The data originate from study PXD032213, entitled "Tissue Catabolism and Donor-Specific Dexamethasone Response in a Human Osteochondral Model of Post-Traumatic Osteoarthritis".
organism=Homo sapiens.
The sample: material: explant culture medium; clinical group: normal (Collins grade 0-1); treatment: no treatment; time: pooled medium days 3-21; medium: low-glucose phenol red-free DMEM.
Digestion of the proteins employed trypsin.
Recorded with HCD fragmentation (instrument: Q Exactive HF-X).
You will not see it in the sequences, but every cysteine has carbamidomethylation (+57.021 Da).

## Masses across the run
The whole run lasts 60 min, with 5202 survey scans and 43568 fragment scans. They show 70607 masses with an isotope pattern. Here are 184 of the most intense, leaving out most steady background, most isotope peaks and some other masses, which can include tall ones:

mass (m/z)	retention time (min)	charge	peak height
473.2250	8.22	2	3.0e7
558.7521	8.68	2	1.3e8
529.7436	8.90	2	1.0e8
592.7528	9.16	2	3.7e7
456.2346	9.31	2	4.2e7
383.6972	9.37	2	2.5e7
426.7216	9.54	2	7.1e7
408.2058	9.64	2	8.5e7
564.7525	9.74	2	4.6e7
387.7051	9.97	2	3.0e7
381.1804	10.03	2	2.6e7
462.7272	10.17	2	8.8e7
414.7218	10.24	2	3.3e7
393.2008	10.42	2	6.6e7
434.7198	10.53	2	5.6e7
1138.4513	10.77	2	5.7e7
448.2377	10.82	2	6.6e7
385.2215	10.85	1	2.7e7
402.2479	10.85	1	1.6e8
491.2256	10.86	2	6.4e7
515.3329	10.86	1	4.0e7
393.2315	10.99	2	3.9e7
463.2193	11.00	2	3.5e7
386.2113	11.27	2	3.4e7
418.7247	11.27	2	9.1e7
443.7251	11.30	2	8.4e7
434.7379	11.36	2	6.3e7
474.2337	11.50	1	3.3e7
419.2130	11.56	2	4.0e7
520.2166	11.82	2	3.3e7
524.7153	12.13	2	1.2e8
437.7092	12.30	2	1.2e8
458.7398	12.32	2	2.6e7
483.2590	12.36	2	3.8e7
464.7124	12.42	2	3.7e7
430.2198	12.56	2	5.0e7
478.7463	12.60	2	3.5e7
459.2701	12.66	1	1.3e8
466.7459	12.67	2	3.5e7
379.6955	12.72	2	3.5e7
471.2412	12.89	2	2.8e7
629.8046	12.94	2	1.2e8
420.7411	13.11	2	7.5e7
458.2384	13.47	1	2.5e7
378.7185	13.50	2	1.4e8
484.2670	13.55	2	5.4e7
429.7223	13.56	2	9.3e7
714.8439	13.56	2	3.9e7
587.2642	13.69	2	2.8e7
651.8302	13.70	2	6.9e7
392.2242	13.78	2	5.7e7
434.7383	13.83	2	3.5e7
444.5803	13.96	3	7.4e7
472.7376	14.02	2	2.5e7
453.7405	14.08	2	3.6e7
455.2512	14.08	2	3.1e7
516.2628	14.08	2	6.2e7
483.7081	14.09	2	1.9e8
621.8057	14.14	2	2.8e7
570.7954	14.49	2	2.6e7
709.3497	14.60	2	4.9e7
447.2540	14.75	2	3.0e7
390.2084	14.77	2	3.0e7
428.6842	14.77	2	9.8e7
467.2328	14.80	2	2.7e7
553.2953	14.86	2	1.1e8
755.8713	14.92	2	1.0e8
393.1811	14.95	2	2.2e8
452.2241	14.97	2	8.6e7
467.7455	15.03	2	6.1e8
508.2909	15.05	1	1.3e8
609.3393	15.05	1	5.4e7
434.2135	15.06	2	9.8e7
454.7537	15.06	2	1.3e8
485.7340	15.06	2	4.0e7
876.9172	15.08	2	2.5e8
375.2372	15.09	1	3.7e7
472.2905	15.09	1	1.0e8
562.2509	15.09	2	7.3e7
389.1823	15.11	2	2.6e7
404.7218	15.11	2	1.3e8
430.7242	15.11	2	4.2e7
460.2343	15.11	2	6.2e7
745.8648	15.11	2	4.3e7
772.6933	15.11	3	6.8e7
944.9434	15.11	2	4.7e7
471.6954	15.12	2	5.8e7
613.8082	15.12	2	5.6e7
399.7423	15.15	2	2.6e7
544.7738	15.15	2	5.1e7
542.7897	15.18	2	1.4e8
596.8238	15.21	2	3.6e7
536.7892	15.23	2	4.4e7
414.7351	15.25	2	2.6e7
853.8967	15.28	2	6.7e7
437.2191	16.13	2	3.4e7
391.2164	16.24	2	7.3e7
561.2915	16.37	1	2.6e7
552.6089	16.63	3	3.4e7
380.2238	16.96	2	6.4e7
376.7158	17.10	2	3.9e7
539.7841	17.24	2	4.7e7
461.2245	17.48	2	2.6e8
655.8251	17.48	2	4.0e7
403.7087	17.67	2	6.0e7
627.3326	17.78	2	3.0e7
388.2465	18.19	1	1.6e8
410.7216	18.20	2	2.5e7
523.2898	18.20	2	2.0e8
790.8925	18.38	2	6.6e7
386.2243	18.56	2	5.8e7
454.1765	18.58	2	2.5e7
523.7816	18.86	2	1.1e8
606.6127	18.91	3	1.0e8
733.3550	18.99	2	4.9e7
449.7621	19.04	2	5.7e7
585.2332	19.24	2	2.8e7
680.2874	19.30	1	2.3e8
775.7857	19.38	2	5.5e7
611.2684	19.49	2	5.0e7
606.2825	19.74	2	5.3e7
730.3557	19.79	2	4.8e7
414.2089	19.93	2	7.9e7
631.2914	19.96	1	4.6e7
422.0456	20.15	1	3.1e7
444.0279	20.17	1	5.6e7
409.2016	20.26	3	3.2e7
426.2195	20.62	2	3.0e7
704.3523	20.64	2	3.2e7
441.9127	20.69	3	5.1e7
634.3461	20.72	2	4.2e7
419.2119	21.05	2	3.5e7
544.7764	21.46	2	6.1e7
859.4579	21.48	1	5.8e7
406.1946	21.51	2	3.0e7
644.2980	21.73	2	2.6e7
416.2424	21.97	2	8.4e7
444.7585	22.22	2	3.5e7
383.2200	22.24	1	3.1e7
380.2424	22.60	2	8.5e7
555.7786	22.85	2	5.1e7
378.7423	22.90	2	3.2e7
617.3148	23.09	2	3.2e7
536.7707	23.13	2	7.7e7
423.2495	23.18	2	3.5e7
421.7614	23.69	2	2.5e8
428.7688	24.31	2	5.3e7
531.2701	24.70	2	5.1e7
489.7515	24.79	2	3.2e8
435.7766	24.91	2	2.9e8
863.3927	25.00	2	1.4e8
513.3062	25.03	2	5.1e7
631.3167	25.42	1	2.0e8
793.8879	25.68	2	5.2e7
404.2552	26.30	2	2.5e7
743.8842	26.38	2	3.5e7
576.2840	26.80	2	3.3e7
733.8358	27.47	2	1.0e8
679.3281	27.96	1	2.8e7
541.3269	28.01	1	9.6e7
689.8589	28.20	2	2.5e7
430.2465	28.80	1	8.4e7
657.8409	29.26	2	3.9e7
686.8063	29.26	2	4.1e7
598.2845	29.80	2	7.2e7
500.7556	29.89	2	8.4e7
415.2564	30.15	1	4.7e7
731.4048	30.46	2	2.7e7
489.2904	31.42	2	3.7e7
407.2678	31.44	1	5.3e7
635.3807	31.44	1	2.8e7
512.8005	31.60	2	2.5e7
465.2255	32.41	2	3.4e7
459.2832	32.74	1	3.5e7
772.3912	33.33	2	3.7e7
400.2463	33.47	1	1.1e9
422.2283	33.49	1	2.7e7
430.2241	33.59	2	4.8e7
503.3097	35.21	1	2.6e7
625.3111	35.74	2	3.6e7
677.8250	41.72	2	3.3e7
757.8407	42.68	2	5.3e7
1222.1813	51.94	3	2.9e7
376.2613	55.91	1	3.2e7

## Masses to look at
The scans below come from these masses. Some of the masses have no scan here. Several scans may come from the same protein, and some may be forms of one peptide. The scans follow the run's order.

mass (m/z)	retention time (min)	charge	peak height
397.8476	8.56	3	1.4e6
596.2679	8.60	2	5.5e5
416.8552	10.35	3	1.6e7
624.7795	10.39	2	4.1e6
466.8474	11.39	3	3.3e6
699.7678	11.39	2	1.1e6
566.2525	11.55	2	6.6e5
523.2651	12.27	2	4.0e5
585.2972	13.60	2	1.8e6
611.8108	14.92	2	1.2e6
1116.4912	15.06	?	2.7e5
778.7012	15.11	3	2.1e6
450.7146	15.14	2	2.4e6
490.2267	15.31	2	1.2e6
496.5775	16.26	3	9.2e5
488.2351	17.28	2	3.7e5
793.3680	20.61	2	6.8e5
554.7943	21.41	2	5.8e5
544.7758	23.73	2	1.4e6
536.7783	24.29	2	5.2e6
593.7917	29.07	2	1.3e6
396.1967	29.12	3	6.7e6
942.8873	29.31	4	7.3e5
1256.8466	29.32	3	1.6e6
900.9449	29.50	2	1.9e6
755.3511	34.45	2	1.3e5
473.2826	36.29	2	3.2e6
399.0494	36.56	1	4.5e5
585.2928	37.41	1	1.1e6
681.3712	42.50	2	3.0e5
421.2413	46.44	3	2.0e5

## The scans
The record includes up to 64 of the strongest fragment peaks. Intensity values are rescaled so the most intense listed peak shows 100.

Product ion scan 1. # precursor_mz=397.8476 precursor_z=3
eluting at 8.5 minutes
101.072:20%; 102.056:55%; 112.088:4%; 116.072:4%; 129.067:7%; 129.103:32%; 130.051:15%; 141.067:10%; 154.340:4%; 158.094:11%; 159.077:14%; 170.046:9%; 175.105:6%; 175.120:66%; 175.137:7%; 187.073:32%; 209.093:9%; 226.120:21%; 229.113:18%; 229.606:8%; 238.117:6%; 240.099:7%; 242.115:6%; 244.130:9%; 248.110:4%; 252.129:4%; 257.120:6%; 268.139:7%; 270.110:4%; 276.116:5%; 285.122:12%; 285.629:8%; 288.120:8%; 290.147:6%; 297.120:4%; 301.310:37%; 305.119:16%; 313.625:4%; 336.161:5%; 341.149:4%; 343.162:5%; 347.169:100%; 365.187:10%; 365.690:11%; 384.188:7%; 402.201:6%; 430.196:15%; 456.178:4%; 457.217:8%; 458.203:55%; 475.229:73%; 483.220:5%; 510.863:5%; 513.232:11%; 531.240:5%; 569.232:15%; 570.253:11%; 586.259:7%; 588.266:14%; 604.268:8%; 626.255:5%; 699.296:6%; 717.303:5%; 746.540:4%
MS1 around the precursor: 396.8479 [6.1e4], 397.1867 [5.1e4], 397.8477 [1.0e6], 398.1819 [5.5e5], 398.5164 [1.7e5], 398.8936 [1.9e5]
Peptide: DKGETGEQGDR
ID confidence: 99%
From: Collagen alpha-1(I) chain (COL1A1, P02452)
Assigned peaks:
101.072:20% Q immonium; 102.056:55% E immonium; 112.088:4% R-NH3 immonium; 116.072:4% ?; 129.067:7% ?; 129.103:32% ?; 130.051:15% ?; 141.067:10% internal TG-H2O; 154.340:4% ?; 158.094:11% y(1)-NH3; 159.077:14% internal TG; 170.046:9% ?; 175.105:6% ?; 175.120:66% y(1); 175.137:7% ?; 187.073:32% internal GE; 209.093:9% ?; 226.120:21% b(2)-H2O; 229.113:18% y(4)-H2O 2+; 229.606:8% y(4)-NH3 2+; 238.117:6% y(4) 2+; 240.099:7% ?; 242.115:6% ?; 244.130:9% b(2); 248.110:4% ?; 252.129:4% ?; 257.120:6% b(5)-H2O 2+; 268.139:7% ?; 270.110:4% internal GET-H2O; 276.116:5% ?; 285.122:12% ?; 285.629:8% b(6)-H2O 2+; 288.120:8% internal GET; 290.147:6% y(2); 297.120:4% ?; 301.310:37% ?; 305.119:16% ?; 313.625:4% ?; 336.161:5% ?; 341.149:4% ?; 343.162:5% ?; 347.169:100% y(3); 365.187:10% ?; 365.690:11% ?; 384.188:7% ?; 402.201:6% a(4); 430.196:15% b(4); 456.178:4% ?; 457.217:8% y(4)-H2O; 458.203:55% y(4)-NH3; 475.229:73% y(4); 483.220:5% ?; 510.863:5% ?; 513.232:11% b(5)-H2O; 531.240:5% b(5); 569.232:15% ?; 570.253:11% b(6)-H2O; 586.259:7% y(5)-H2O; 588.266:14% b(6); 604.268:8% y(5); 626.255:5% ?; 699.296:6% b(7)-H2O; 717.303:5% b(7); 746.540:4% ?

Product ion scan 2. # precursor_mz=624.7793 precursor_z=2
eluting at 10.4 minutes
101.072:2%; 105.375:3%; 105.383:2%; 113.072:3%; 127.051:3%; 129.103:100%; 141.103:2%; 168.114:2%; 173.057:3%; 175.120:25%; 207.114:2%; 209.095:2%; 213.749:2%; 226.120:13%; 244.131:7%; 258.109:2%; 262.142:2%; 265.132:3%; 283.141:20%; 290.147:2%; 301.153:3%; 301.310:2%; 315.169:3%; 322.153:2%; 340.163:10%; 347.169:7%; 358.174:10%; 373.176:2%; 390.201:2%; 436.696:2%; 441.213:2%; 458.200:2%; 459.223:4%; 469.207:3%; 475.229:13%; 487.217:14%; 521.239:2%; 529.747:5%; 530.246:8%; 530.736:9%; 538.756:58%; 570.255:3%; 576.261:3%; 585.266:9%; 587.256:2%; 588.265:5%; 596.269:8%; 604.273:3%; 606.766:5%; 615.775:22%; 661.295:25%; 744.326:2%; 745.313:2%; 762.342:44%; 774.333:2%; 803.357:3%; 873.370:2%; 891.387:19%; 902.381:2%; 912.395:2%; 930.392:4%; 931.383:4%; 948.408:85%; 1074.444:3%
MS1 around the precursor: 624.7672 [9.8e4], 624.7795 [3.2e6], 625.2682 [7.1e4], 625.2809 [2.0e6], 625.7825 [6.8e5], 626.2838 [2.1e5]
Against scan 1, this peptide measures about 57.02 Da heavier. Shared peaks include that scan's y(1), y(2), y(3), y(4) and y(5). Moved by the same mass: scan 1's b(2) to 301.153 (b(3) here), b(4) to 487.217 (b(5) here), b(5) to 588.265 (b(6) here), b(7) to 774.333 (b(8) here).
Peptide: GDKGETGEQGDR
ID confidence: 99%
From: Collagen alpha-1(I) chain (COL1A1, P02452)
Assigned peaks:
101.072:2% Q immonium; 105.375:3% ?; 105.383:2% ?; 113.072:3% ?; 127.051:3% ?; 129.103:100% ?; 141.103:2% ?; 168.114:2% ?; 173.057:3% b(2); 175.120:25% y(1); 207.114:2% ?; 209.095:2% ?; 213.749:2% ?; 226.120:13% ?; 244.131:7% internal DK; 258.109:2% internal EQ; 262.142:2% ?; 265.132:3% ?; 283.141:20% b(3)-H2O; 290.147:2% y(2); 301.153:3% b(3); 301.310:2% ?; 315.169:3% internal KGE; 322.153:2% ?; 340.163:10% b(4)-H2O; 347.169:7% y(3); 358.174:10% b(4); 373.176:2% ?; 390.201:2% ?; 436.696:2% ?; 441.213:2% ?; 458.200:2% y(4)-NH3; 459.223:4% a(5); 469.207:3% b(5)-H2O; 475.229:13% y(4); 487.217:14% b(5); 521.239:2% ?; 529.747:5% y(10)-H2O 2+; 530.246:8% y(10)-NH3 2+; 530.736:9% ?; 538.756:58% y(10) 2+; 570.255:3% b(6)-H2O; 576.261:3% ?; 585.266:9% ?; 587.256:2% ?; 588.265:5% b(6); 596.269:8% y(11) 2+; 604.273:3% y(5); 606.766:5% ?; 615.775:22% parent-H2O 2+; 661.295:25% y(6); 744.326:2% y(7)-H2O; 745.313:2% y(7)-NH3; 762.342:44% y(7); 774.333:2% b(8); 803.357:3% ?; 873.370:2% y(8)-H2O; 891.387:19% y(8); 902.381:2% ?; 912.395:2% ?; 930.392:4% y(9)-H2O; 931.383:4% y(9)-NH3; 948.408:85% y(9); 1074.444:3% b(11)

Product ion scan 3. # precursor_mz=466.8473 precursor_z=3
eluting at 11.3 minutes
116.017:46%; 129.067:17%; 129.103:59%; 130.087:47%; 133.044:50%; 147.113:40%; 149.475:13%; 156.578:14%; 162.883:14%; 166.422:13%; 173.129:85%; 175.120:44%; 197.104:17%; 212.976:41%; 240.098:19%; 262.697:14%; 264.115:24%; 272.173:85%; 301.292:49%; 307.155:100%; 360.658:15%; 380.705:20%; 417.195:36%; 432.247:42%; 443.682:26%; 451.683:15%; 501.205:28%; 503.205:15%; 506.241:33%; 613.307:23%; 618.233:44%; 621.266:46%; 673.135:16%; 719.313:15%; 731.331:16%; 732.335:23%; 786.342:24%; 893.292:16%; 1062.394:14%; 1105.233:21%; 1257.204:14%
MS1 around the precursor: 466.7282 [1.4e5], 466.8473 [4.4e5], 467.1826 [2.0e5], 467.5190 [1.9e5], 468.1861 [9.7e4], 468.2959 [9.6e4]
Peptide: GRECDCDAQCK
ID confidence: 99%
From: Proteoglycan 4 (PRG4, Q92954)
Assigned peaks:
116.017:46% ?; 129.067:17% ?; 129.103:59% y(1)-H2O; 130.087:47% y(1)-NH3; 133.044:50% C(cam) immonium; 147.113:40% y(1); 149.475:13% ?; 156.578:14% ?; 162.883:14% ?; 166.422:13% ?; 173.129:85% ?; 175.120:44% ?; 197.104:17% b(2)-NH3; 212.976:41% ?; 240.098:19% ?; 262.697:14% ?; 264.115:24% ?; 272.173:85% ?; 301.292:49% ?; 307.155:100% ?; 360.658:15% ?; 380.705:20% ?; 417.195:36% y(3)-H2O; 432.247:42% ?; 443.682:26% ?; 451.683:15% ?; 501.205:28% ?; 503.205:15% b(4); 506.241:33% y(4); 613.307:23% ?; 618.233:44% b(5); 621.266:46% y(5); 673.135:16% ?; 719.313:15% ?; 731.331:16% ?; 732.335:23% ?; 786.342:24% ?; 893.292:16% b(7); 1062.394:14% ?; 1105.233:21% ?; 1257.204:14% ?

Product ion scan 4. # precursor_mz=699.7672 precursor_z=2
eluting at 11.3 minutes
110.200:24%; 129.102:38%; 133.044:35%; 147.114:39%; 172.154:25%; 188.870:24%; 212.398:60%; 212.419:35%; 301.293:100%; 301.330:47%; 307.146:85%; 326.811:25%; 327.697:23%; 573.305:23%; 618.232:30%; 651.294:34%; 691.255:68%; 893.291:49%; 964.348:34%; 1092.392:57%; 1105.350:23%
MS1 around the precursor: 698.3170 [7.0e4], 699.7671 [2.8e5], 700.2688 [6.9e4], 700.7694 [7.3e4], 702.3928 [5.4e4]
Same neutral mass as scan 3, in a different charge state and at about the same time. The peaks in common include scan 3's b(5), b(7) and y(1).
Peptide: GRECDCDAQCK
ID confidence: 99%
From: Proteoglycan 4 (PRG4, Q92954)
Assigned peaks:
110.200:24% ?; 129.102:38% y(1)-H2O; 133.044:35% C(cam) immonium; 147.114:39% y(1); 172.154:25% ?; 188.870:24% ?; 212.398:60% ?; 212.419:35% ?; 301.293:100% ?; 301.330:47% ?; 307.146:85% y(2); 326.811:25% ?; 327.697:23% ?; 573.305:23% ?; 618.232:30% b(5); 651.294:34% ?; 691.255:68% parent-NH3 2+; 893.291:49% b(7); 964.348:34% b(8); 1092.392:57% b(9); 1105.350:23% ?

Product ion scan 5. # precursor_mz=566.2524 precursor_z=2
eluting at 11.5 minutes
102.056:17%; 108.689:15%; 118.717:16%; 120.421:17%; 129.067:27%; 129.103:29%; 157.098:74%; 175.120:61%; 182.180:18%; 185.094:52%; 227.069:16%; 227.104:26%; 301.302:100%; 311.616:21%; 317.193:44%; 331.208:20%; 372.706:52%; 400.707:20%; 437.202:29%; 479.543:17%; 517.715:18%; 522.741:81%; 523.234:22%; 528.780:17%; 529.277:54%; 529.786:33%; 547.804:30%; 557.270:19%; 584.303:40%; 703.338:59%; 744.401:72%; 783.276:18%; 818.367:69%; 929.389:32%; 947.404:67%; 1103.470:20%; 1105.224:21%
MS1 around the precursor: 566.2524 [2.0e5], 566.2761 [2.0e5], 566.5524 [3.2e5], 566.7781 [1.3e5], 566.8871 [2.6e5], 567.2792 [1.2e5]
Peptide: SPEDSSPDAAR
ID confidence: 99%
From: Pro-adrenomedullin (ADM, P35318)
Assigned peaks:
102.056:17% E immonium; 108.689:15% ?; 118.717:16% ?; 120.421:17% ?; 129.067:27% ?; 129.103:29% ?; 157.098:74% a(2); 175.120:61% y(1); 182.180:18% ?; 185.094:52% b(2); 227.069:16% ?; 227.104:26% internal PE; 301.302:100% ?; 311.616:21% ?; 317.193:44% y(3); 331.208:20% ?; 372.706:52% ?; 400.707:20% ?; 437.202:29% ?; 479.543:17% ?; 517.715:18% ?; 522.741:81% y(10) 2+; 523.234:22% y(10) 2+ 13C; 528.780:17% ?; 529.277:54% y(5); 529.786:33% ?; 547.804:30% ?; 557.270:19% ?; 584.303:40% ?; 703.338:59% y(7); 744.401:72% ?; 783.276:18% ?; 818.367:69% y(8); 929.389:32% y(9)-H2O; 947.404:67% y(9); 1103.470:20% ?; 1105.224:21% ?

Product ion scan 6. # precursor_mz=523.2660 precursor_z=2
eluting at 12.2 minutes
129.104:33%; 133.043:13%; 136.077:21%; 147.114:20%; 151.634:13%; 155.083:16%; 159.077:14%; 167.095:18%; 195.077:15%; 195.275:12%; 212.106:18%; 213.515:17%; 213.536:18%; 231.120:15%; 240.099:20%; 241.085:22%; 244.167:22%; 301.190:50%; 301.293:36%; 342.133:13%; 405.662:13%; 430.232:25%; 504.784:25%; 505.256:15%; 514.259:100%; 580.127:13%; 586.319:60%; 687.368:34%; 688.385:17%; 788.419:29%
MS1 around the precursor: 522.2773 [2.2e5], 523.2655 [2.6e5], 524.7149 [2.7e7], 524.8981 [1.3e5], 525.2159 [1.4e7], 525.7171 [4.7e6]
Peptide: QETTGVEGPK
ID confidence: 99%
From: Collagen alpha-1(I) chain (COL1A1, P02452)
Assigned peaks:
129.104:33% y(1)-H2O; 133.043:13% ?; 136.077:21% ?; 147.114:20% y(1); 151.634:13% ?; 155.083:16% internal GP; 159.077:14% internal TG; 167.095:18% ?; 195.077:15% ?; 195.275:12% ?; 212.106:18% ?; 213.515:17% ?; 213.536:18% ?; 231.120:15% ?; 240.099:20% b(2)-H2O; 241.085:22% b(2)-NH3; 244.167:22% y(2); 301.190:50% y(3); 301.293:36% ?; 342.133:13% b(3)-NH3; 405.662:13% ?; 430.232:25% y(4); 504.784:25% ?; 505.256:15% ?; 514.259:100% parent-H2O 2+; 580.127:13% ?; 586.319:60% y(6); 687.368:34% y(7); 688.385:17% ?; 788.419:29% y(8)

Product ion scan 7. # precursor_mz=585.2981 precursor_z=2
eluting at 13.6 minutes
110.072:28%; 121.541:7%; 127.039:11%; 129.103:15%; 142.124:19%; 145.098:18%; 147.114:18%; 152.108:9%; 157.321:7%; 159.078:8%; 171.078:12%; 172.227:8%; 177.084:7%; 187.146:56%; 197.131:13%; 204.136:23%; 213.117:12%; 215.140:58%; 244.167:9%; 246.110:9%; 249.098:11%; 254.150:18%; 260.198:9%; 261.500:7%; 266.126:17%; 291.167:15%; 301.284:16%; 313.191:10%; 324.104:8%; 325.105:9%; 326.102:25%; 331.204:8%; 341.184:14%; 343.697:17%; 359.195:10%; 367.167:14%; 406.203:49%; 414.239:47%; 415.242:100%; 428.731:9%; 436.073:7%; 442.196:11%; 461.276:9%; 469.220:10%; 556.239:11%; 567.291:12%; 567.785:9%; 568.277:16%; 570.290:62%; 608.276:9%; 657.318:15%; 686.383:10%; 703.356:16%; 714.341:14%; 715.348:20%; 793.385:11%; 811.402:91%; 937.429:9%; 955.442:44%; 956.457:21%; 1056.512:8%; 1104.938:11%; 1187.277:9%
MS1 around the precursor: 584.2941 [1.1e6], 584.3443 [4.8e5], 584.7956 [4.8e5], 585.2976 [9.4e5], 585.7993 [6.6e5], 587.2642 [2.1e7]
Peptide: LTGSPGSPGPDGK
ID confidence: 99%
From: Collagen alpha-1(I) chain (COL1A1, P02452)
Assigned peaks:
110.072:28% ?; 121.541:7% ?; 127.039:11% ?; 129.103:15% y(1)-H2O; 142.124:19% ?; 145.098:18% ?; 147.114:18% y(1); 152.108:9% ?; 157.321:7% ?; 159.078:8% internal TG; 171.078:12% ?; 172.227:8% ?; 177.084:7% ?; 187.146:56% a(2); 197.131:13% b(2)-H2O; 204.136:23% y(2); 213.117:12% ?; 215.140:58% b(2); 244.167:9% a(3); 246.110:9% internal TGS; 249.098:11% ?; 254.150:18% b(3)-H2O; 260.198:9% ?; 261.500:7% ?; 266.126:17% ?; 291.167:15% ?; 301.284:16% ?; 313.191:10% ?; 324.104:8% ?; 325.105:9% ?; 326.102:25% ?; 331.204:8% a(4); 341.184:14% b(4)-H2O; 343.697:17% ?; 359.195:10% b(4); 367.167:14% internal PGPD; 406.203:49% y(9) 2+; 414.239:47% ?; 415.242:100% ?; 428.731:9% ?; 436.073:7% ?; 442.196:11% ?; 461.276:9% ?; 469.220:10% y(11)-H2O 2+; 556.239:11% ?; 567.291:12% ?; 567.785:9% ?; 568.277:16% ?; 570.290:62% y(6); 608.276:9% ?; 657.318:15% y(7); 686.383:10% ?; 703.356:16% ?; 714.341:14% y(8); 715.348:20% ?; 793.385:11% y(9)-H2O; 811.402:91% y(9); 937.429:9% y(11)-H2O; 955.442:44% y(11); 956.457:21% y(11) 13C; 1056.512:8% y(12); 1104.938:11% ?; 1187.277:9% ?

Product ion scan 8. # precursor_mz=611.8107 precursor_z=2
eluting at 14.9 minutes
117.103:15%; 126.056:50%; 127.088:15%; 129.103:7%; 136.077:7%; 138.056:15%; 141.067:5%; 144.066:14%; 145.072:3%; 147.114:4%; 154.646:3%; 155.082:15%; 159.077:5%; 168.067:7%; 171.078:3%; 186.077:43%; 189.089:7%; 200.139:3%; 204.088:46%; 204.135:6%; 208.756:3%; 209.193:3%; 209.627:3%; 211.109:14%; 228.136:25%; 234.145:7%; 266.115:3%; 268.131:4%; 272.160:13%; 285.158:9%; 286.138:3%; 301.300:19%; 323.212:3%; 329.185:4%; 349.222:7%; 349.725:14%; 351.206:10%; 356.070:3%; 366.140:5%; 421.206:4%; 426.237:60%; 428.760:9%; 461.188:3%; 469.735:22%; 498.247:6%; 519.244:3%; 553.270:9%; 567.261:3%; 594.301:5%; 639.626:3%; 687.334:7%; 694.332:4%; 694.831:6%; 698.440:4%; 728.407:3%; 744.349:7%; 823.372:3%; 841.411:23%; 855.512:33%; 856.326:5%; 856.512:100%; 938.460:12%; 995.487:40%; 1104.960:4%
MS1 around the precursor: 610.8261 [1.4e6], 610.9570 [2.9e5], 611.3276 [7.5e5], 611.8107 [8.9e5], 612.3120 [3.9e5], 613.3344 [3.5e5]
Peptide: VQGPPGPAGEEGK
ID confidence: 99%
From: Collagen alpha-1(I) chain (COL1A1, P02452)
Assigned peaks:
117.103:15% ?; 126.056:50% ?; 127.088:15% ?; 129.103:7% y(1)-H2O; 136.077:7% ?; 138.056:15% ?; 141.067:5% ?; 144.066:14% ?; 145.072:3% ?; 147.114:4% y(1); 154.646:3% ?; 155.082:15% ?; 159.077:5% ?; 168.067:7% ?; 171.078:3% ?; 186.077:43% ?; 189.089:7% ?; 200.139:3% a(2); 204.088:46% ?; 204.135:6% y(2); 208.756:3% ?; 209.193:3% ?; 209.627:3% ?; 211.109:14% b(2)-NH3; 228.136:25% b(2); 234.145:7% ?; 266.115:3% ?; 268.131:4% b(3)-NH3; 272.160:13% ?; 285.158:9% b(3); 286.138:3% ?; 301.300:19% ?; 323.212:3% ?; 329.185:4% ?; 349.222:7% ?; 349.725:14% ?; 351.206:10% ?; 356.070:3% ?; 366.140:5% ?; 421.206:4% y(9) 2+; 426.237:60% ?; 428.760:9% ?; 461.188:3% ?; 469.735:22% y(10) 2+; 498.247:6% y(11) 2+; 519.244:3% y(5); 553.270:9% y(12)-H2O 2+; 567.261:3% ?; 594.301:5% ?; 639.626:3% ?; 687.334:7% y(7); 694.332:4% ?; 694.831:6% ?; 698.440:4% ?; 728.407:3% ?; 744.349:7% y(8); 823.372:3% ?; 841.411:23% y(9); 855.512:33% ?; 856.326:5% ?; 856.512:100% ?; 938.460:12% y(10); 995.487:40% y(11); 1104.960:4% ?

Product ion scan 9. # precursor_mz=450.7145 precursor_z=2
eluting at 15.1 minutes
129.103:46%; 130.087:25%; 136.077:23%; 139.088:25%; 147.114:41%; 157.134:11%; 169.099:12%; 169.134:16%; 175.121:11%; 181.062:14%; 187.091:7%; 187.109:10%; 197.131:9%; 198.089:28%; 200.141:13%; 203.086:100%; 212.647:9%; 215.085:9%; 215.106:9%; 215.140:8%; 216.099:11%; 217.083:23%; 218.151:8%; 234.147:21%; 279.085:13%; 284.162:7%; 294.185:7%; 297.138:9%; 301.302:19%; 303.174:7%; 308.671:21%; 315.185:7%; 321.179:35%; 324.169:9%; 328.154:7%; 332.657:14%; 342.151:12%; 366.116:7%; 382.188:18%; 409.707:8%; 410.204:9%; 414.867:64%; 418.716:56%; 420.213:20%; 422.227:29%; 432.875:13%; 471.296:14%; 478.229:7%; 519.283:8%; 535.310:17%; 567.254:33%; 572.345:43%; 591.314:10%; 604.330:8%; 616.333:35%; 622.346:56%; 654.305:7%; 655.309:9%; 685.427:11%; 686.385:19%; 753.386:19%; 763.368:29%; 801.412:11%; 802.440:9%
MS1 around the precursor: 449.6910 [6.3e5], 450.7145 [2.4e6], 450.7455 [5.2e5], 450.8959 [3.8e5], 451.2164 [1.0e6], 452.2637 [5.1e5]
Peptide: M(+15.99)MSLTSSK
ID confidence: 95%
From: Serine protease HTRA1 (HTRA1, Q92743)
Assigned peaks:
129.103:46% y(1)-H2O; 130.087:25% y(1)-NH3; 136.077:23% ?; 139.088:25% ?; 147.114:41% y(1); 157.134:11% ?; 169.099:12% ?; 169.134:16% ?; 175.121:11% ?; 181.062:14% ?; 187.091:7% ?; 187.109:10% ?; 197.131:9% ?; 198.089:28% ?; 200.141:13% ?; 203.086:100% ?; 212.647:9% ?; 215.085:9% b(2)-CH4SO; 215.106:9% ?; 215.140:8% ?; 216.099:11% ?; 217.083:23% ?; 218.151:8% ?; 234.147:21% y(2); 279.085:13% b(2); 284.162:7% ?; 294.185:7% ?; 297.138:9% ?; 301.302:19% ?; 303.174:7% y(3)-H2O; 308.671:21% ?; 315.185:7% ?; 321.179:35% y(3); 324.169:9% ?; 328.154:7% ?; 332.657:14% ?; 342.151:12% ?; 366.116:7% b(3); 382.188:18% ?; 409.707:8% ?; 410.204:9% ?; 414.867:64% ?; 418.716:56% parent-CH4SO 2+; 420.213:20% ?; 422.227:29% y(4); 432.875:13% ?; 471.296:14% ?; 478.229:7% ?; 519.283:8% ?; 535.310:17% y(5); 567.254:33% ?; 572.345:43% ?; 591.314:10% ?; 604.330:8% y(6)-H2O; 616.333:35% ?; 622.346:56% y(6); 654.305:7% ?; 655.309:9% ?; 685.427:11% ?; 686.385:19% ?; 753.386:19% y(7); 763.368:29% ?; 801.412:11% ?; 802.440:9% ?

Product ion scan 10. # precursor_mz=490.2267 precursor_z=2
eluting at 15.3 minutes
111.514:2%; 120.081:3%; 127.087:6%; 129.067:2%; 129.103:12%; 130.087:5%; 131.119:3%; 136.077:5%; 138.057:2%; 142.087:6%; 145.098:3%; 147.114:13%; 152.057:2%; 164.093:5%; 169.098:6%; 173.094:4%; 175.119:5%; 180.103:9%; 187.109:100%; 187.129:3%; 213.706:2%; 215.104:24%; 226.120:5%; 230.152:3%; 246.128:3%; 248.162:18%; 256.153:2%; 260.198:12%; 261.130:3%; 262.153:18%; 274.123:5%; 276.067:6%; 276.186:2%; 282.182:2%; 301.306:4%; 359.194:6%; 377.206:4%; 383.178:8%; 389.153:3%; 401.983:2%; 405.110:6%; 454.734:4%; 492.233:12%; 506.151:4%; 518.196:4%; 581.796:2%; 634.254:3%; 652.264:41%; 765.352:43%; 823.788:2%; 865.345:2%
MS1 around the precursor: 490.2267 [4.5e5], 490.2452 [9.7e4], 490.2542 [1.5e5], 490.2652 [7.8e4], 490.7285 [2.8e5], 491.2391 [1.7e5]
Peptide: DVICDETK
ID confidence: 99%
From: Collagen alpha-1(I) chain (COL1A1, P02452)
Assigned peaks:
111.514:2% ?; 120.081:3% ?; 127.087:6% ?; 129.067:2% ?; 129.103:12% y(1)-H2O; 130.087:5% y(1)-NH3; 131.119:3% ?; 136.077:5% ?; 138.057:2% ?; 142.087:6% ?; 145.098:3% ?; 147.114:13% y(1); 152.057:2% ?; 164.093:5% ?; 169.098:6% ?; 173.094:4% ?; 175.119:5% ?; 180.103:9% ?; 187.109:100% a(2); 187.129:3% ?; 213.706:2% ?; 215.104:24% b(2); 226.120:5% ?; 230.152:3% y(2)-H2O; 246.128:3% internal IC-CO; 248.162:18% y(2); 256.153:2% ?; 260.198:12% ?; 261.130:3% ?; 262.153:18% ?; 274.123:5% internal IC; 276.067:6% internal CD; 276.186:2% ?; 282.182:2% ?; 301.306:4% ?; 359.194:6% y(3)-H2O; 377.206:4% y(3); 383.178:8% y(6) 2+; 389.153:3% internal ICD; 401.983:2% ?; 405.110:6% internal CDE; 454.734:4% ?; 492.233:12% y(4); 506.151:4% internal CDET; 518.196:4% internal ICDE; 581.796:2% ?; 634.254:3% y(5)-H2O; 652.264:41% y(5); 765.352:43% y(6); 823.788:2% ?; 865.345:2% ?

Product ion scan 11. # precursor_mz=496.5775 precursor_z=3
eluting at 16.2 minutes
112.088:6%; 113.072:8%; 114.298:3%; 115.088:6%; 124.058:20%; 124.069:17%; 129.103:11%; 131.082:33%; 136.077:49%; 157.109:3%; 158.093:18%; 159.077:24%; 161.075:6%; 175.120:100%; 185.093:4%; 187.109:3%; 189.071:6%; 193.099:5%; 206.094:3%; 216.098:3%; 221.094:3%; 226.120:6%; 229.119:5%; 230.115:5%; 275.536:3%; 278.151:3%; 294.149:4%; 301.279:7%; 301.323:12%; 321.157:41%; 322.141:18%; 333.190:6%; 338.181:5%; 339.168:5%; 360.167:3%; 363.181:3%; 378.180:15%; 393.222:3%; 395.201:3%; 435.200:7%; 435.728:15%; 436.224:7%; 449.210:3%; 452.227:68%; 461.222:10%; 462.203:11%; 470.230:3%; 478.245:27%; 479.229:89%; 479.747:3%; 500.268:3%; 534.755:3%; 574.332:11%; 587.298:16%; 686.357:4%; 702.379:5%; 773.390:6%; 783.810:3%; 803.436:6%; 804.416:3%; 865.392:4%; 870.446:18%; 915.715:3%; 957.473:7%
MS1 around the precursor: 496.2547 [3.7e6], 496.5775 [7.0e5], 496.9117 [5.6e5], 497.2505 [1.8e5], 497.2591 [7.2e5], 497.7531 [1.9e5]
Peptide: SAGSVESPSVSSTHR
ID confidence: 99%
From: Insulin-like growth factor-binding protein 3 (IGFBP3, P17936)
Assigned peaks:
112.088:6% R-NH3 immonium; 113.072:8% ?; 114.298:3% ?; 115.088:6% ?; 124.058:20% ?; 124.069:17% ?; 129.103:11% ?; 131.082:33% a(2); 136.077:49% ?; 157.109:3% y(1)-H2O; 158.093:18% y(1)-NH3; 159.077:24% b(2); 161.075:6% ?; 175.120:100% y(1); 185.093:4% internal SP; 187.109:3% internal SV; 189.071:6% ?; 193.099:5% ?; 206.094:3% ?; 216.098:3% b(3); 221.094:3% ?; 226.120:6% ?; 229.119:5% internal VE; 230.115:5% ?; 275.536:3% ?; 278.151:3% ?; 294.149:4% y(5) 2+; 301.279:7% ?; 301.323:12% ?; 321.157:41% ?; 322.141:18% ?; 333.190:6% ?; 338.181:5% ?; 339.168:5% ?; 360.167:3% ?; 363.181:3% ?; 378.180:15% ?; 393.222:3% ?; 395.201:3% ?; 435.200:7% ?; 435.728:15% y(8) 2+; 436.224:7% y(8) 2+ 13C; 449.210:3% ?; 452.227:68% ?; 461.222:10% ?; 462.203:11% ?; 470.230:3% y(9)-H2O 2+; 478.245:27% ?; 479.229:89% ?; 479.747:3% ?; 500.268:3% y(4); 534.755:3% y(10)-H2O 2+; 574.332:11% ?; 587.298:16% y(5); 686.357:4% y(6); 702.379:5% ?; 773.390:6% y(7); 783.810:3% ?; 803.436:6% ?; 804.416:3% ?; 865.392:4% ?; 870.446:18% y(8); 915.715:3% ?; 957.473:7% y(9)

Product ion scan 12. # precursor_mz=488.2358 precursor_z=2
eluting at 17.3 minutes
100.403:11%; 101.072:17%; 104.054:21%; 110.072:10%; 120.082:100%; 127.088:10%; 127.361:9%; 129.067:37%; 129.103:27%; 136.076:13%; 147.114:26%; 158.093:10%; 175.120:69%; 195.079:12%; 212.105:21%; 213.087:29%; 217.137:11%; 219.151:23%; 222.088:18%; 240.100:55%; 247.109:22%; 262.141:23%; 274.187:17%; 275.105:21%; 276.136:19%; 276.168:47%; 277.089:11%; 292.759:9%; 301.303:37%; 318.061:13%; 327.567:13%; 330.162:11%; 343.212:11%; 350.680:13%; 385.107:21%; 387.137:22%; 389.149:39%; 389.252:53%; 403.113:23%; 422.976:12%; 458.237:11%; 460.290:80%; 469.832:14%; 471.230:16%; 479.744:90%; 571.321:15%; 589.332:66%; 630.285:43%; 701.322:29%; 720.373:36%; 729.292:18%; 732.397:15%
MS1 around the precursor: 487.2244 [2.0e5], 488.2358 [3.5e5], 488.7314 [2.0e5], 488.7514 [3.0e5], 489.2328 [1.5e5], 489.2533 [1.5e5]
Peptide: (-17.03)-QQM(+15.99)EALTR
ID confidence: 99%
From: C-type lectin domain family 11 member A (CLEC11A, Q9Y240)
Assigned peaks:
100.403:11% ?; 101.072:17% Q immonium; 104.054:21% M immonium; 110.072:10% ?; 120.082:100% ?; 127.088:10% ?; 127.361:9% ?; 129.067:37% ?; 129.103:27% ?; 136.076:13% ?; 147.114:26% ?; 158.093:10% y(1)-NH3; 175.120:69% y(1); 195.079:12% ?; 212.105:21% a(2); 213.087:29% ?; 217.137:11% ?; 219.151:23% ?; 222.088:18% b(2)-H2O; 240.100:55% b(2); 247.109:22% ?; 262.141:23% ?; 274.187:17% ?; 275.105:21% ?; 276.136:19% ?; 276.168:47% y(2); 277.089:11% ?; 292.759:9% ?; 301.303:37% ?; 318.061:13% ?; 327.567:13% ?; 330.162:11% ?; 343.212:11% ?; 350.680:13% ?; 385.107:21% ?; 387.137:22% b(3); 389.149:39% ?; 389.252:53% y(3); 403.113:23% ?; 422.976:12% ?; 458.237:11% ?; 460.290:80% y(4); 469.832:14% ?; 471.230:16% ?; 479.744:90% ?; 571.321:15% y(5)-H2O; 589.332:66% y(5); 630.285:43% ?; 701.322:29% ?; 720.373:36% ?; 729.292:18% ?; 732.397:15% ?

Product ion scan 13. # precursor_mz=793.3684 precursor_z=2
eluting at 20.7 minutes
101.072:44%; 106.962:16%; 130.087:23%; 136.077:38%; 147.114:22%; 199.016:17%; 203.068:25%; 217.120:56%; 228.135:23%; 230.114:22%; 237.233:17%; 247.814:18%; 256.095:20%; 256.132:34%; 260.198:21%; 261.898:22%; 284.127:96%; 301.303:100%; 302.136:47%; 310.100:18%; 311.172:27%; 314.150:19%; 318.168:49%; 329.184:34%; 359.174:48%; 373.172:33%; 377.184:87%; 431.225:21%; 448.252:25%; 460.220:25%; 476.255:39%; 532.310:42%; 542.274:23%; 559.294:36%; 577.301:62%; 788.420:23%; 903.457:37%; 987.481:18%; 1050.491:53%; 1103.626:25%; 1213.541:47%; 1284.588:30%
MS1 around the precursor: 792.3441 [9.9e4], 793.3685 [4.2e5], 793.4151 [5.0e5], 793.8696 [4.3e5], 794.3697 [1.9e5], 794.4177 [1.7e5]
Peptide: N(+0.98)SVAYM(+15.99)DQQTGNLK
ID confidence: 98%
From: Collagen alpha-1(I) chain (COL1A1, P02452)
Assigned peaks:
101.072:44% Q immonium; 106.962:16% ?; 130.087:23% y(1)-NH3; 136.077:38% Y immonium; 147.114:22% y(1); 199.016:17% ?; 203.068:25% b(2); 217.120:56% ?; 228.135:23% ?; 230.114:22% ?; 237.233:17% ?; 247.814:18% ?; 256.095:20% ?; 256.132:34% ?; 260.198:21% y(2); 261.898:22% ?; 284.127:96% b(3)-H2O; 301.303:100% ?; 302.136:47% b(3); 310.100:18% ?; 311.172:27% ?; 314.150:19% ?; 318.168:49% ?; 329.184:34% ?; 359.174:48% ?; 373.172:33% b(4); 377.184:87% ?; 431.225:21% ?; 448.252:25% ?; 460.220:25% ?; 476.255:39% ?; 532.310:42% y(5); 542.274:23% ?; 559.294:36% ?; 577.301:62% ?; 788.420:23% y(7); 903.457:37% y(8); 987.481:18% ?; 1050.491:53% y(9); 1103.626:25% ?; 1213.541:47% ?; 1284.588:30% y(11)

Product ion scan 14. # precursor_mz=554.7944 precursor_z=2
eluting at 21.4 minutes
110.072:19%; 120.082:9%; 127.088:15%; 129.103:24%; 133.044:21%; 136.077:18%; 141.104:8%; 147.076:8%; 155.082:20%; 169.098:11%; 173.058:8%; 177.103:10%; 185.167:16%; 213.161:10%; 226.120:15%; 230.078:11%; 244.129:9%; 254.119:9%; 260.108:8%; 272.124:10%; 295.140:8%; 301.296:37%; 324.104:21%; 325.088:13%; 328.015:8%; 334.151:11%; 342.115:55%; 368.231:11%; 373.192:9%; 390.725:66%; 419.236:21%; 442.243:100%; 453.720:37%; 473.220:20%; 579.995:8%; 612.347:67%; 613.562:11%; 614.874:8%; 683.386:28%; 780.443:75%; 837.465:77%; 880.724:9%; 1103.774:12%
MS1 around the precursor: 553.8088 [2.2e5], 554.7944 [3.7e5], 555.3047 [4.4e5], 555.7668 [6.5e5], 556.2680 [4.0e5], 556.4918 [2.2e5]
Peptide: GDVGPAGLP(+15.99)GPR
ID confidence: 65%
From: Collagen alpha-1(X) chain (COL10A1, Q03692), if the peptide is right
Assigned peaks:
110.072:19% ?; 120.082:9% ?; 127.088:15% internal GP-CO; 129.103:24% ?; 133.044:21% ?; 136.077:18% ?; 141.104:8% internal PA-CO; 147.076:8% ?; 155.082:20% internal GP; 169.098:11% internal PA; 173.058:8% b(2); 177.103:10% ?; 185.167:16% ?; 213.161:10% ?; 226.120:15% internal GPA; 230.078:11% ?; 244.129:9% a(3); 254.119:9% b(3)-H2O; 260.108:8% ?; 272.124:10% b(3); 295.140:8% ?; 301.296:37% ?; 324.104:21% ?; 325.088:13% ?; 328.015:8% ?; 334.151:11% ?; 342.115:55% ?; 368.231:11% ?; 373.192:9% ?; 390.725:66% y(8) 2+; 419.236:21% y(9) 2+; 442.243:100% y(4); 453.720:37% ?; 473.220:20% ?; 579.995:8% ?; 612.347:67% y(6); 613.562:11% ?; 614.874:8% ?; 683.386:28% y(7); 780.443:75% y(8); 837.465:77% y(9); 880.724:9% ?; 1103.774:12% ?

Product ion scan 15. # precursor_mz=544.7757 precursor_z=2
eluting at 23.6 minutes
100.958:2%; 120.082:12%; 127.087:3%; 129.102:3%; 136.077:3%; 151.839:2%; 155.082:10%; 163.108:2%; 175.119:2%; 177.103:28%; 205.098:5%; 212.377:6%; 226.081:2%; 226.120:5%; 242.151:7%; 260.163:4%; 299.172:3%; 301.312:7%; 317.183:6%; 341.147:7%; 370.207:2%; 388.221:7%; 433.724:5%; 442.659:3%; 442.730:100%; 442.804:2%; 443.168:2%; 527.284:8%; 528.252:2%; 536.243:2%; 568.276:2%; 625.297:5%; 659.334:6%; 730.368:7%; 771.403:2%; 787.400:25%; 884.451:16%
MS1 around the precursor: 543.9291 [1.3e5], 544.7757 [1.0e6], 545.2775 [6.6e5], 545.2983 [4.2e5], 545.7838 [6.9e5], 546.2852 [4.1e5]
Peptide: GFPGADGVAGP(+15.99)K
ID confidence: 75%
From: Collagen alpha-1(I) chain (COL1A1, P02452), if the peptide is right
Assigned peaks:
100.958:2% ?; 120.082:12% F immonium; 127.087:3% internal PG-CO; 129.102:3% y(1)-H2O; 136.077:3% ?; 151.839:2% ?; 155.082:10% internal PG; 163.108:2% ?; 175.119:2% ?; 177.103:28% a(2); 205.098:5% b(2); 212.377:6% ?; 226.081:2% ?; 226.120:5% internal PGA; 242.151:7% y(2)-H2O; 260.163:4% y(2); 299.172:3% y(3)-H2O; 301.312:7% ?; 317.183:6% y(3); 341.147:7% internal PGAD; 370.207:2% y(4)-H2O; 388.221:7% y(4); 433.724:5% y(10)-H2O 2+; 442.659:3% ?; 442.730:100% y(10) 2+; 442.804:2% ?; 443.168:2% ?; 527.284:8% y(6)-NH3; 528.252:2% ?; 536.243:2% ?; 568.276:2% ?; 625.297:5% ?; 659.334:6% y(7); 730.368:7% y(8); 771.403:2% ?; 787.400:25% y(9); 884.451:16% y(10)

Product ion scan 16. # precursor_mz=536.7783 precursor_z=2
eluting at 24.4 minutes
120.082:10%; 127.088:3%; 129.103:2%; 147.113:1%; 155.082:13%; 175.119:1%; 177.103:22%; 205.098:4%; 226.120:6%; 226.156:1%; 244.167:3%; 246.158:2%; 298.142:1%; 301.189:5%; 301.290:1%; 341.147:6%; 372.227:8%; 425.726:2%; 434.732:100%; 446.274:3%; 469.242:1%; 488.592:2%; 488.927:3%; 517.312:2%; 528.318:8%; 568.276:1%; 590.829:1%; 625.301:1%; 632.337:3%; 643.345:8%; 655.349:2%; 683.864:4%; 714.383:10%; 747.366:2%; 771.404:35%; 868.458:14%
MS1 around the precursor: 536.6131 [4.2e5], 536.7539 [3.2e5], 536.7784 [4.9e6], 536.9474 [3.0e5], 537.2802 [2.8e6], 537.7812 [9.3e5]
Peptide: GFPGADGVAGPK
ID confidence: 99%
From: Collagen alpha-1(I) chain (COL1A1, P02452)
Assigned peaks:
120.082:10% F immonium; 127.088:3% internal PG-CO; 129.103:2% y(1)-H2O; 147.113:1% y(1); 155.082:13% internal PG; 175.119:1% ?; 177.103:22% a(2); 205.098:4% b(2); 226.120:6% internal PGA; 226.156:1% y(2)-H2O; 244.167:3% y(2); 246.158:2% ?; 298.142:1% ?; 301.189:5% y(3); 301.290:1% ?; 341.147:6% internal PGAD; 372.227:8% y(4); 425.726:2% y(10)-H2O 2+; 434.732:100% y(10) 2+; 446.274:3% ?; 469.242:1% ?; 488.592:2% ?; 488.927:3% ?; 517.312:2% ?; 528.318:8% y(6); 568.276:1% ?; 590.829:1% ?; 625.301:1% ?; 632.337:3% ?; 643.345:8% y(7); 655.349:2% ?; 683.864:4% ?; 714.383:10% y(8); 747.366:2% ?; 771.404:35% y(9); 868.458:14% y(10)

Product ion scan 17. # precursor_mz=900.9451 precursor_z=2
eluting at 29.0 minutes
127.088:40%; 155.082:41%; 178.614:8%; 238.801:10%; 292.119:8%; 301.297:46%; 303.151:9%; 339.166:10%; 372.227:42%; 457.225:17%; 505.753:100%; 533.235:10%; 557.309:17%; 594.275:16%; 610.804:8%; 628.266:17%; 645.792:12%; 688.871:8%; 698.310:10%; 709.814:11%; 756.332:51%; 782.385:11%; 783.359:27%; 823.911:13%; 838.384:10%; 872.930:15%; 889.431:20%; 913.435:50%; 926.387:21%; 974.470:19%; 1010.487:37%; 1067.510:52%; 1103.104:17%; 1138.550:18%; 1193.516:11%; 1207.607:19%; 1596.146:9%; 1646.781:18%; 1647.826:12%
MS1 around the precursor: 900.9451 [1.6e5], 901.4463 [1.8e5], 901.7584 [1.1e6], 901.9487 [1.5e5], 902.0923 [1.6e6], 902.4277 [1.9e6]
Peptide: GPPGPMGPP(+15.99)GLAGPPGESGR
ID confidence: 35%
From: Collagen alpha-1(I) chain (COL1A1, P02452), if the peptide is right
Assigned peaks:
127.088:40% a(2); 155.082:41% b(2); 178.614:8% ?; 238.801:10% ?; 292.119:8% ?; 301.297:46% ?; 303.151:9% ?; 339.166:10% ?; 372.227:42% ?; 457.225:17% ?; 505.753:100% ?; 533.235:10% ?; 557.309:17% ?; 594.275:16% b(7); 610.804:8% ?; 628.266:17% ?; 645.792:12% ?; 688.871:8% ?; 698.310:10% y(15) 2+; 709.814:11% ?; 756.332:51% ?; 782.385:11% ?; 783.359:27% ?; 823.911:13% y(18) 2+; 838.384:10% ?; 872.930:15% ?; 889.431:20% ?; 913.435:50% ?; 926.387:21% ?; 974.470:19% b(11); 1010.487:37% ?; 1067.510:52% ?; 1103.104:17% ?; 1138.550:18% ?; 1193.516:11% ?; 1207.607:19% y(13); 1596.146:9% ?; 1646.781:18% y(18); 1647.826:12% ?

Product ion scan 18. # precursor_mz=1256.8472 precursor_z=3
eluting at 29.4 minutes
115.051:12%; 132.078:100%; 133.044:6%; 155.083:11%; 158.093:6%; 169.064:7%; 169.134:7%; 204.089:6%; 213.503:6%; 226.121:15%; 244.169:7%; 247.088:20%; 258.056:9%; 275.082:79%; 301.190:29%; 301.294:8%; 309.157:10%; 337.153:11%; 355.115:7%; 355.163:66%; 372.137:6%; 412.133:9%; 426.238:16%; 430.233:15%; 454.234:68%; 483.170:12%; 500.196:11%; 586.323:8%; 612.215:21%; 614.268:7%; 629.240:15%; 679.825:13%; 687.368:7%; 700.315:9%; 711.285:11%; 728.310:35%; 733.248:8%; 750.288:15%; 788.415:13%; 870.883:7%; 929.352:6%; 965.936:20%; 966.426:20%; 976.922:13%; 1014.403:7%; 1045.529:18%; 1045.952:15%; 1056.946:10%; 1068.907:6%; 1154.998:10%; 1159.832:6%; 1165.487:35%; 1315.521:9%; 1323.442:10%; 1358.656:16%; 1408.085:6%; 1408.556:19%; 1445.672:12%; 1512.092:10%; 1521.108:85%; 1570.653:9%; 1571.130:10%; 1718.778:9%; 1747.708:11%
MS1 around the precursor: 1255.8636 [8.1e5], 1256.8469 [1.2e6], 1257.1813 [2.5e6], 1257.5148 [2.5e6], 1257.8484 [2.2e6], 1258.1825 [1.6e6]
Compared with scan 6, the neutral mass is about 2723.00 Da heavier. Shared peaks include that scan's y(2), y(3), y(4), y(6), y(7) and y(8).
Peptide: NCPGAEVPEGECCPVCPDGSESPTDQETTGVEGPK with a sodium ion in place of a proton (+21.982 Da) (unlocalised)
ID confidence: 90%
From: Collagen alpha-1(I) chain (COL1A1, P02452)
Assigned peaks:
115.051:12% ?; 132.078:100% ?; 133.044:6% C(cam) immonium; 155.083:11% internal PG; 158.093:6% ?; 169.064:7% ?; 169.134:7% ?; 204.089:6% ?; 213.503:6% ?; 226.121:15% internal PGA; 244.169:7% y(2); 247.088:20% a(2); 258.056:9% b(2)-NH3; 275.082:79% b(2); 301.190:29% y(3); 301.294:8% ?; 309.157:10% ?; 337.153:11% ?; 355.115:7% b(3)-NH3; 355.163:66% internal PGAE; 372.137:6% b(3); 412.133:9% b(4)-NH3; 426.238:16% ?; 430.233:15% y(4); 454.234:68% internal PGAEV; 483.170:12% b(5)-NH3; 500.196:11% b(5); 586.323:8% y(6); 612.215:21% b(6)-NH3; 614.268:7% ?; 629.240:15% b(6); 679.825:13% y(13) 2+; 687.368:7% y(7); 700.315:9% a(7); 711.285:11% b(7)-NH3; 728.310:35% b(7); 733.248:8% ?; 750.288:15% ?; 788.415:13% y(8); 870.883:7% ?; 929.352:6% ?; 965.936:20% ?; 966.426:20% ?; 976.922:13% y(19) 2+; 1014.403:7% ?; 1045.529:18% y(10); 1045.952:15% ?; 1056.946:10% y(20) 2+; 1068.907:6% ?; 1154.998:10% y(22) 2+; 1159.832:6% ?; 1165.487:35% y(33) 3+; 1315.521:9% ?; 1323.442:10% ?; 1358.656:16% y(13); 1408.085:6% y(26) 2+; 1408.556:19% ?; 1445.672:12% y(14); 1512.092:10% y(28)-H2O 2+; 1521.108:85% y(28) 2+; 1570.653:9% y(29) 2+; 1571.130:10% y(29) 2+ 13C; 1718.778:9% y(17); 1747.708:11% y(33) 2+

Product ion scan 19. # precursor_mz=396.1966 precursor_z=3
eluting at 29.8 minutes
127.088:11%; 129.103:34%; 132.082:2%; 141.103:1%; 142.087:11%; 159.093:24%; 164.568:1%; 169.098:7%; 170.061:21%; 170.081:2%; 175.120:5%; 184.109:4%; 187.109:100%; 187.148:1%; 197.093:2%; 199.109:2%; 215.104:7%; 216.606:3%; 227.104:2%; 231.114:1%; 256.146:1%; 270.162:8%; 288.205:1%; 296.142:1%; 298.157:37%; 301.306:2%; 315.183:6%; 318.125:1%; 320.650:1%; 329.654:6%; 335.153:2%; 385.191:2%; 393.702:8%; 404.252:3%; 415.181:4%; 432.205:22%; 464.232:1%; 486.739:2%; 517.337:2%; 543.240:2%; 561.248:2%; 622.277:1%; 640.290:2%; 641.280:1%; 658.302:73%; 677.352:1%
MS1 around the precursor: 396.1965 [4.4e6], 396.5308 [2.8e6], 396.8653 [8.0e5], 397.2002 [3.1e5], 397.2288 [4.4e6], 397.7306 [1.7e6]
Peptide: DVWKPEPCR
ID confidence: 99%
From: Collagen alpha-1(I) chain (COL1A1, P02452) (or a close relative)
Assigned peaks:
127.088:11% ?; 129.103:34% ?; 132.082:2% ?; 141.103:1% ?; 142.087:11% ?; 159.093:24% W immonium; 164.568:1% ?; 169.098:7% ?; 170.061:21% ?; 170.081:2% ?; 175.120:5% y(1); 184.109:4% ?; 187.109:100% a(2); 187.148:1% ?; 197.093:2% b(2)-H2O; 199.109:2% internal PE-CO; 215.104:7% b(2); 216.606:3% y(3) 2+; 227.104:2% internal PE; 231.114:1% ?; 256.146:1% ?; 270.162:8% ?; 288.205:1% ?; 296.142:1% ?; 298.157:37% ?; 301.306:2% ?; 315.183:6% internal WK; 318.125:1% y(2)-NH3; 320.650:1% y(5)-H2O 2+; 329.654:6% y(5) 2+; 335.153:2% y(2); 385.191:2% y(6)-NH3 2+; 393.702:8% y(6) 2+; 404.252:3% ?; 415.181:4% y(3)-NH3; 432.205:22% y(3); 464.232:1% ?; 486.739:2% y(7) 2+; 517.337:2% ?; 543.240:2% y(4)-H2O; 561.248:2% y(4); 622.277:1% ?; 640.290:2% y(5)-H2O; 641.280:1% y(5)-NH3; 658.302:73% y(5); 677.352:1% ?

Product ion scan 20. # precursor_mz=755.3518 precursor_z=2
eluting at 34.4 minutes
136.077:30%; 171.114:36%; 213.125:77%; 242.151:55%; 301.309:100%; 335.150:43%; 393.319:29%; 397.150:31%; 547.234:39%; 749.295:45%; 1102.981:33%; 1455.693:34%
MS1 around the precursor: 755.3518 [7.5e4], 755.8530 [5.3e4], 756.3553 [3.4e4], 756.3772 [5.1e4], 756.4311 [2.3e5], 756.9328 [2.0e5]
Peptide: AVALQDYMAPDCR
ID confidence: 90%
From: Melanoma-derived growth regulatory protein (MIA, Q16674)
Assigned peaks:
136.077:30% Y immonium; 171.114:36% b(2); 213.125:77% ?; 242.151:55% b(3); 301.309:100% ?; 335.150:43% y(2); 393.319:29% ?; 397.150:31% ?; 547.234:39% y(4); 749.295:45% ?; 1102.981:33% ?; 1455.693:34% ?

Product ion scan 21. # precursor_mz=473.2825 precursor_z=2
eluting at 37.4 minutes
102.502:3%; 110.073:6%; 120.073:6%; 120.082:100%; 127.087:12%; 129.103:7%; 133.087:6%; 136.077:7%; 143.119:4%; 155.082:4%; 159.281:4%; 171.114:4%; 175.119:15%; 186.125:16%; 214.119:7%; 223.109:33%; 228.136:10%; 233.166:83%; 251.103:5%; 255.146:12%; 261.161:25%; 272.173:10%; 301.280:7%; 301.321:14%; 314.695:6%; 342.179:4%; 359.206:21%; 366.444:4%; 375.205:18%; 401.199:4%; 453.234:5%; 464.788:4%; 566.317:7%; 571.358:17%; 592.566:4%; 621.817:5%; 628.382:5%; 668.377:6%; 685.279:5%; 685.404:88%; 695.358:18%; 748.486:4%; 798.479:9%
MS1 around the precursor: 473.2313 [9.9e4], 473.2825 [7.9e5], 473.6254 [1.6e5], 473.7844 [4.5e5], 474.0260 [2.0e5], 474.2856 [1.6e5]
Peptide: FLNVLSPR
ID confidence: 99%
From: Insulin-like growth factor-binding protein 3 (IGFBP3, P17936)
Assigned peaks:
102.502:3% ?; 110.073:6% ?; 120.073:6% ?; 120.082:100% F immonium; 127.087:12% ?; 129.103:7% ?; 133.087:6% ?; 136.077:7% ?; 143.119:4% ?; 155.082:4% ?; 159.281:4% ?; 171.114:4% ?; 175.119:15% y(1); 186.125:16% internal NV-CO; 214.119:7% internal NV; 223.109:33% ?; 228.136:10% y(4)-NH3 2+; 233.166:83% a(2); 251.103:5% ?; 255.146:12% y(2)-NH3; 261.161:25% b(2); 272.173:10% y(2); 301.280:7% ?; 301.321:14% ?; 314.695:6% ?; 342.179:4% y(3)-NH3; 359.206:21% y(3); 366.444:4% ?; 375.205:18% b(3); 401.199:4% ?; 453.234:5% ?; 464.788:4% ?; 566.317:7% ?; 571.358:17% y(5); 592.566:4% ?; 621.817:5% ?; 628.382:5% ?; 668.377:6% y(6)-NH3; 685.279:5% ?; 685.404:88% y(6); 695.358:18% ?; 748.486:4% ?; 798.479:9% y(7)

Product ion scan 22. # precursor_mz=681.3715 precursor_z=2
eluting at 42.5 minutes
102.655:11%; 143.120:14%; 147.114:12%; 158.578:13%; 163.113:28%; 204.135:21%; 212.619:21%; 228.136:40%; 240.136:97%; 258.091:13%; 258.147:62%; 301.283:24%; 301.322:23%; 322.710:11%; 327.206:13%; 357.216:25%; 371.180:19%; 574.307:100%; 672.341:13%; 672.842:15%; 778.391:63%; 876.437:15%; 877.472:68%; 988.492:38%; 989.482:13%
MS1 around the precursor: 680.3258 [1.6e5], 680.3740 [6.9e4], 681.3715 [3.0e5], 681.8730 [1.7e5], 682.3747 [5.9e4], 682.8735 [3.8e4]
Peptide: ASVVQVGFPCLGK
ID confidence: 99%
From: Wnt inhibitory factor 1 (WIF1, Q9Y5W5)
Assigned peaks:
102.655:11% ?; 143.120:14% ?; 147.114:12% y(1); 158.578:13% ?; 163.113:28% ?; 204.135:21% y(2); 212.619:21% ?; 228.136:40% internal VQ; 240.136:97% b(3)-H2O; 258.091:13% internal PC; 258.147:62% b(3); 301.283:24% ?; 301.322:23% ?; 322.710:11% ?; 327.206:13% internal VVQ; 357.216:25% b(4); 371.180:19% internal PCL; 574.307:100% y(5); 672.341:13% ?; 672.842:15% ?; 778.391:63% y(7); 876.437:15% ?; 877.472:68% y(8); 988.492:38% y(9)-NH3; 989.482:13% y(9)-NH3 13C

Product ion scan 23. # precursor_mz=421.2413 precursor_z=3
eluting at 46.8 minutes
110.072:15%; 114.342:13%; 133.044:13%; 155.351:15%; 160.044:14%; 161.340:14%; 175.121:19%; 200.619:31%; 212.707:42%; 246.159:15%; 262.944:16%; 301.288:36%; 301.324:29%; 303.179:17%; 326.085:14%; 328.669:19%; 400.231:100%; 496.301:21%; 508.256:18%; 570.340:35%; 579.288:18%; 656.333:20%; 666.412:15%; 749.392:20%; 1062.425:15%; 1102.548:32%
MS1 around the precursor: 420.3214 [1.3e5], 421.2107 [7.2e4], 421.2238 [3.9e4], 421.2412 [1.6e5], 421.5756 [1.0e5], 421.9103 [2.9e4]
Peptide: HLQEALGLPAGR
ID confidence: 99%
From: C-type lectin domain family 11 member A (CLEC11A, Q9Y240)
Assigned peaks:
110.072:15% H immonium; 114.342:13% ?; 133.044:13% ?; 155.351:15% ?; 160.044:14% ?; 161.340:14% ?; 175.121:19% y(1); 200.619:31% y(4) 2+; 212.707:42% ?; 246.159:15% ?; 262.944:16% ?; 301.288:36% ?; 301.324:29% ?; 303.179:17% y(3); 326.085:14% ?; 328.669:19% ?; 400.231:100% y(4); 496.301:21% y(5)-NH3; 508.256:18% b(4); 570.340:35% y(6); 579.288:18% b(5); 656.333:20% ?; 666.412:15% y(7)-NH3; 749.392:20% b(7); 1062.425:15% ?; 1102.548:32% ?

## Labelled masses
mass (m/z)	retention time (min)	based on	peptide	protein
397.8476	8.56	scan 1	DKGETGEQGDR	COL1A1
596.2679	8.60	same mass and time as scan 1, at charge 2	DKGETGEQGDR	COL1A1
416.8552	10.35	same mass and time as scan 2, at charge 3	GDKGETGEQGDR	COL1A1
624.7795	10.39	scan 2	GDKGETGEQGDR	COL1A1
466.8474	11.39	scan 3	GRECDCDAQCK	PRG4
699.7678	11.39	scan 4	GRECDCDAQCK	PRG4
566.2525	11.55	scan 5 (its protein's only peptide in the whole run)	SPEDSSPDAAR	ADM (rests on one peptide)
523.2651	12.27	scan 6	QETTGVEGPK	COL1A1
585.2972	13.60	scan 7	LTGSPGSPGPDGK	COL1A1
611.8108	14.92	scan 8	VQGPPGPAGEEGK	COL1A1
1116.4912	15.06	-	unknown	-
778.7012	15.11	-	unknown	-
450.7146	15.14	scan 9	M(+15.99)MSLTSSK	HTRA1
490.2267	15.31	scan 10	DVICDETK	COL1A1
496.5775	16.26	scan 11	SAGSVESPSVSSTHR	IGFBP3
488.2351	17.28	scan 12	(-17.03)-QQM(+15.99)EALTR	CLEC11A
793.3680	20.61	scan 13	N(+0.98)SVAYM(+15.99)DQQTGNLK	COL1A1
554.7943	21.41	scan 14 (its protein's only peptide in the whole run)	GDVGPAGLP(+15.99)GPR (uncertain)	COL10A1, if the peptide is right (rests on one peptide)
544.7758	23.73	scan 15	GFPGADGVAGP(+15.99)K (uncertain)	COL1A1, if the peptide is right
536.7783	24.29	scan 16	GFPGADGVAGPK	COL1A1
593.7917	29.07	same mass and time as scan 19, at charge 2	DVWKPEPCR	COL1A1 (or a close relative)
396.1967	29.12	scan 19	DVWKPEPCR	COL1A1 (or a close relative)
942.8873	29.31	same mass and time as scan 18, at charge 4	NCPGAEVPEGECCPVCPDGSESPTDQETTGVEGPK + a sodium ion in place of a proton (+21.982 Da) (site open)	COL1A1
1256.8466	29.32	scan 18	NCPGAEVPEGECCPVCPDGSESPTDQETTGVEGPK with a sodium ion in place of a proton (+21.982 Da) (unlocalised)	COL1A1
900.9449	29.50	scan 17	GPPGPMGPP(+15.99)GLAGPPGESGR (only a guess)	COL1A1, if the peptide is right
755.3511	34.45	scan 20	AVALQDYMAPDCR	MIA
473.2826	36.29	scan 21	FLNVLSPR	IGFBP3
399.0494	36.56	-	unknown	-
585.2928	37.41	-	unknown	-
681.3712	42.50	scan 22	ASVVQVGFPCLGK	WIF1
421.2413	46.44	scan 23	HLQEALGLPAGR	CLEC11A

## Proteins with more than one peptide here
- Scans 1, 2, 6, 7, 8, 10, 13, 16, 18 and 19: 10 peptides of Collagen alpha-1(I) chain (COL1A1, P02452). These scans cover residues 51-59, 72-114, 456-468, 494-505, 540-552, 1094-1105 and 1372-1385 of its 1464 residues. 1 of the peptides could also come from a close relative. Scans 15 and 17 may belong here too.
- Scans 11 and 21: 2 peptides of Insulin-like growth factor-binding protein 3 (IGFBP3, P17936). These scans cover residues 145-159 and 226-233 of its 291 residues.
- Scans 12 and 23: 2 peptides of C-type lectin domain family 11 member A (CLEC11A, Q9Y240). These scans cover residues 50-61 and 218-225 of its 323 residues.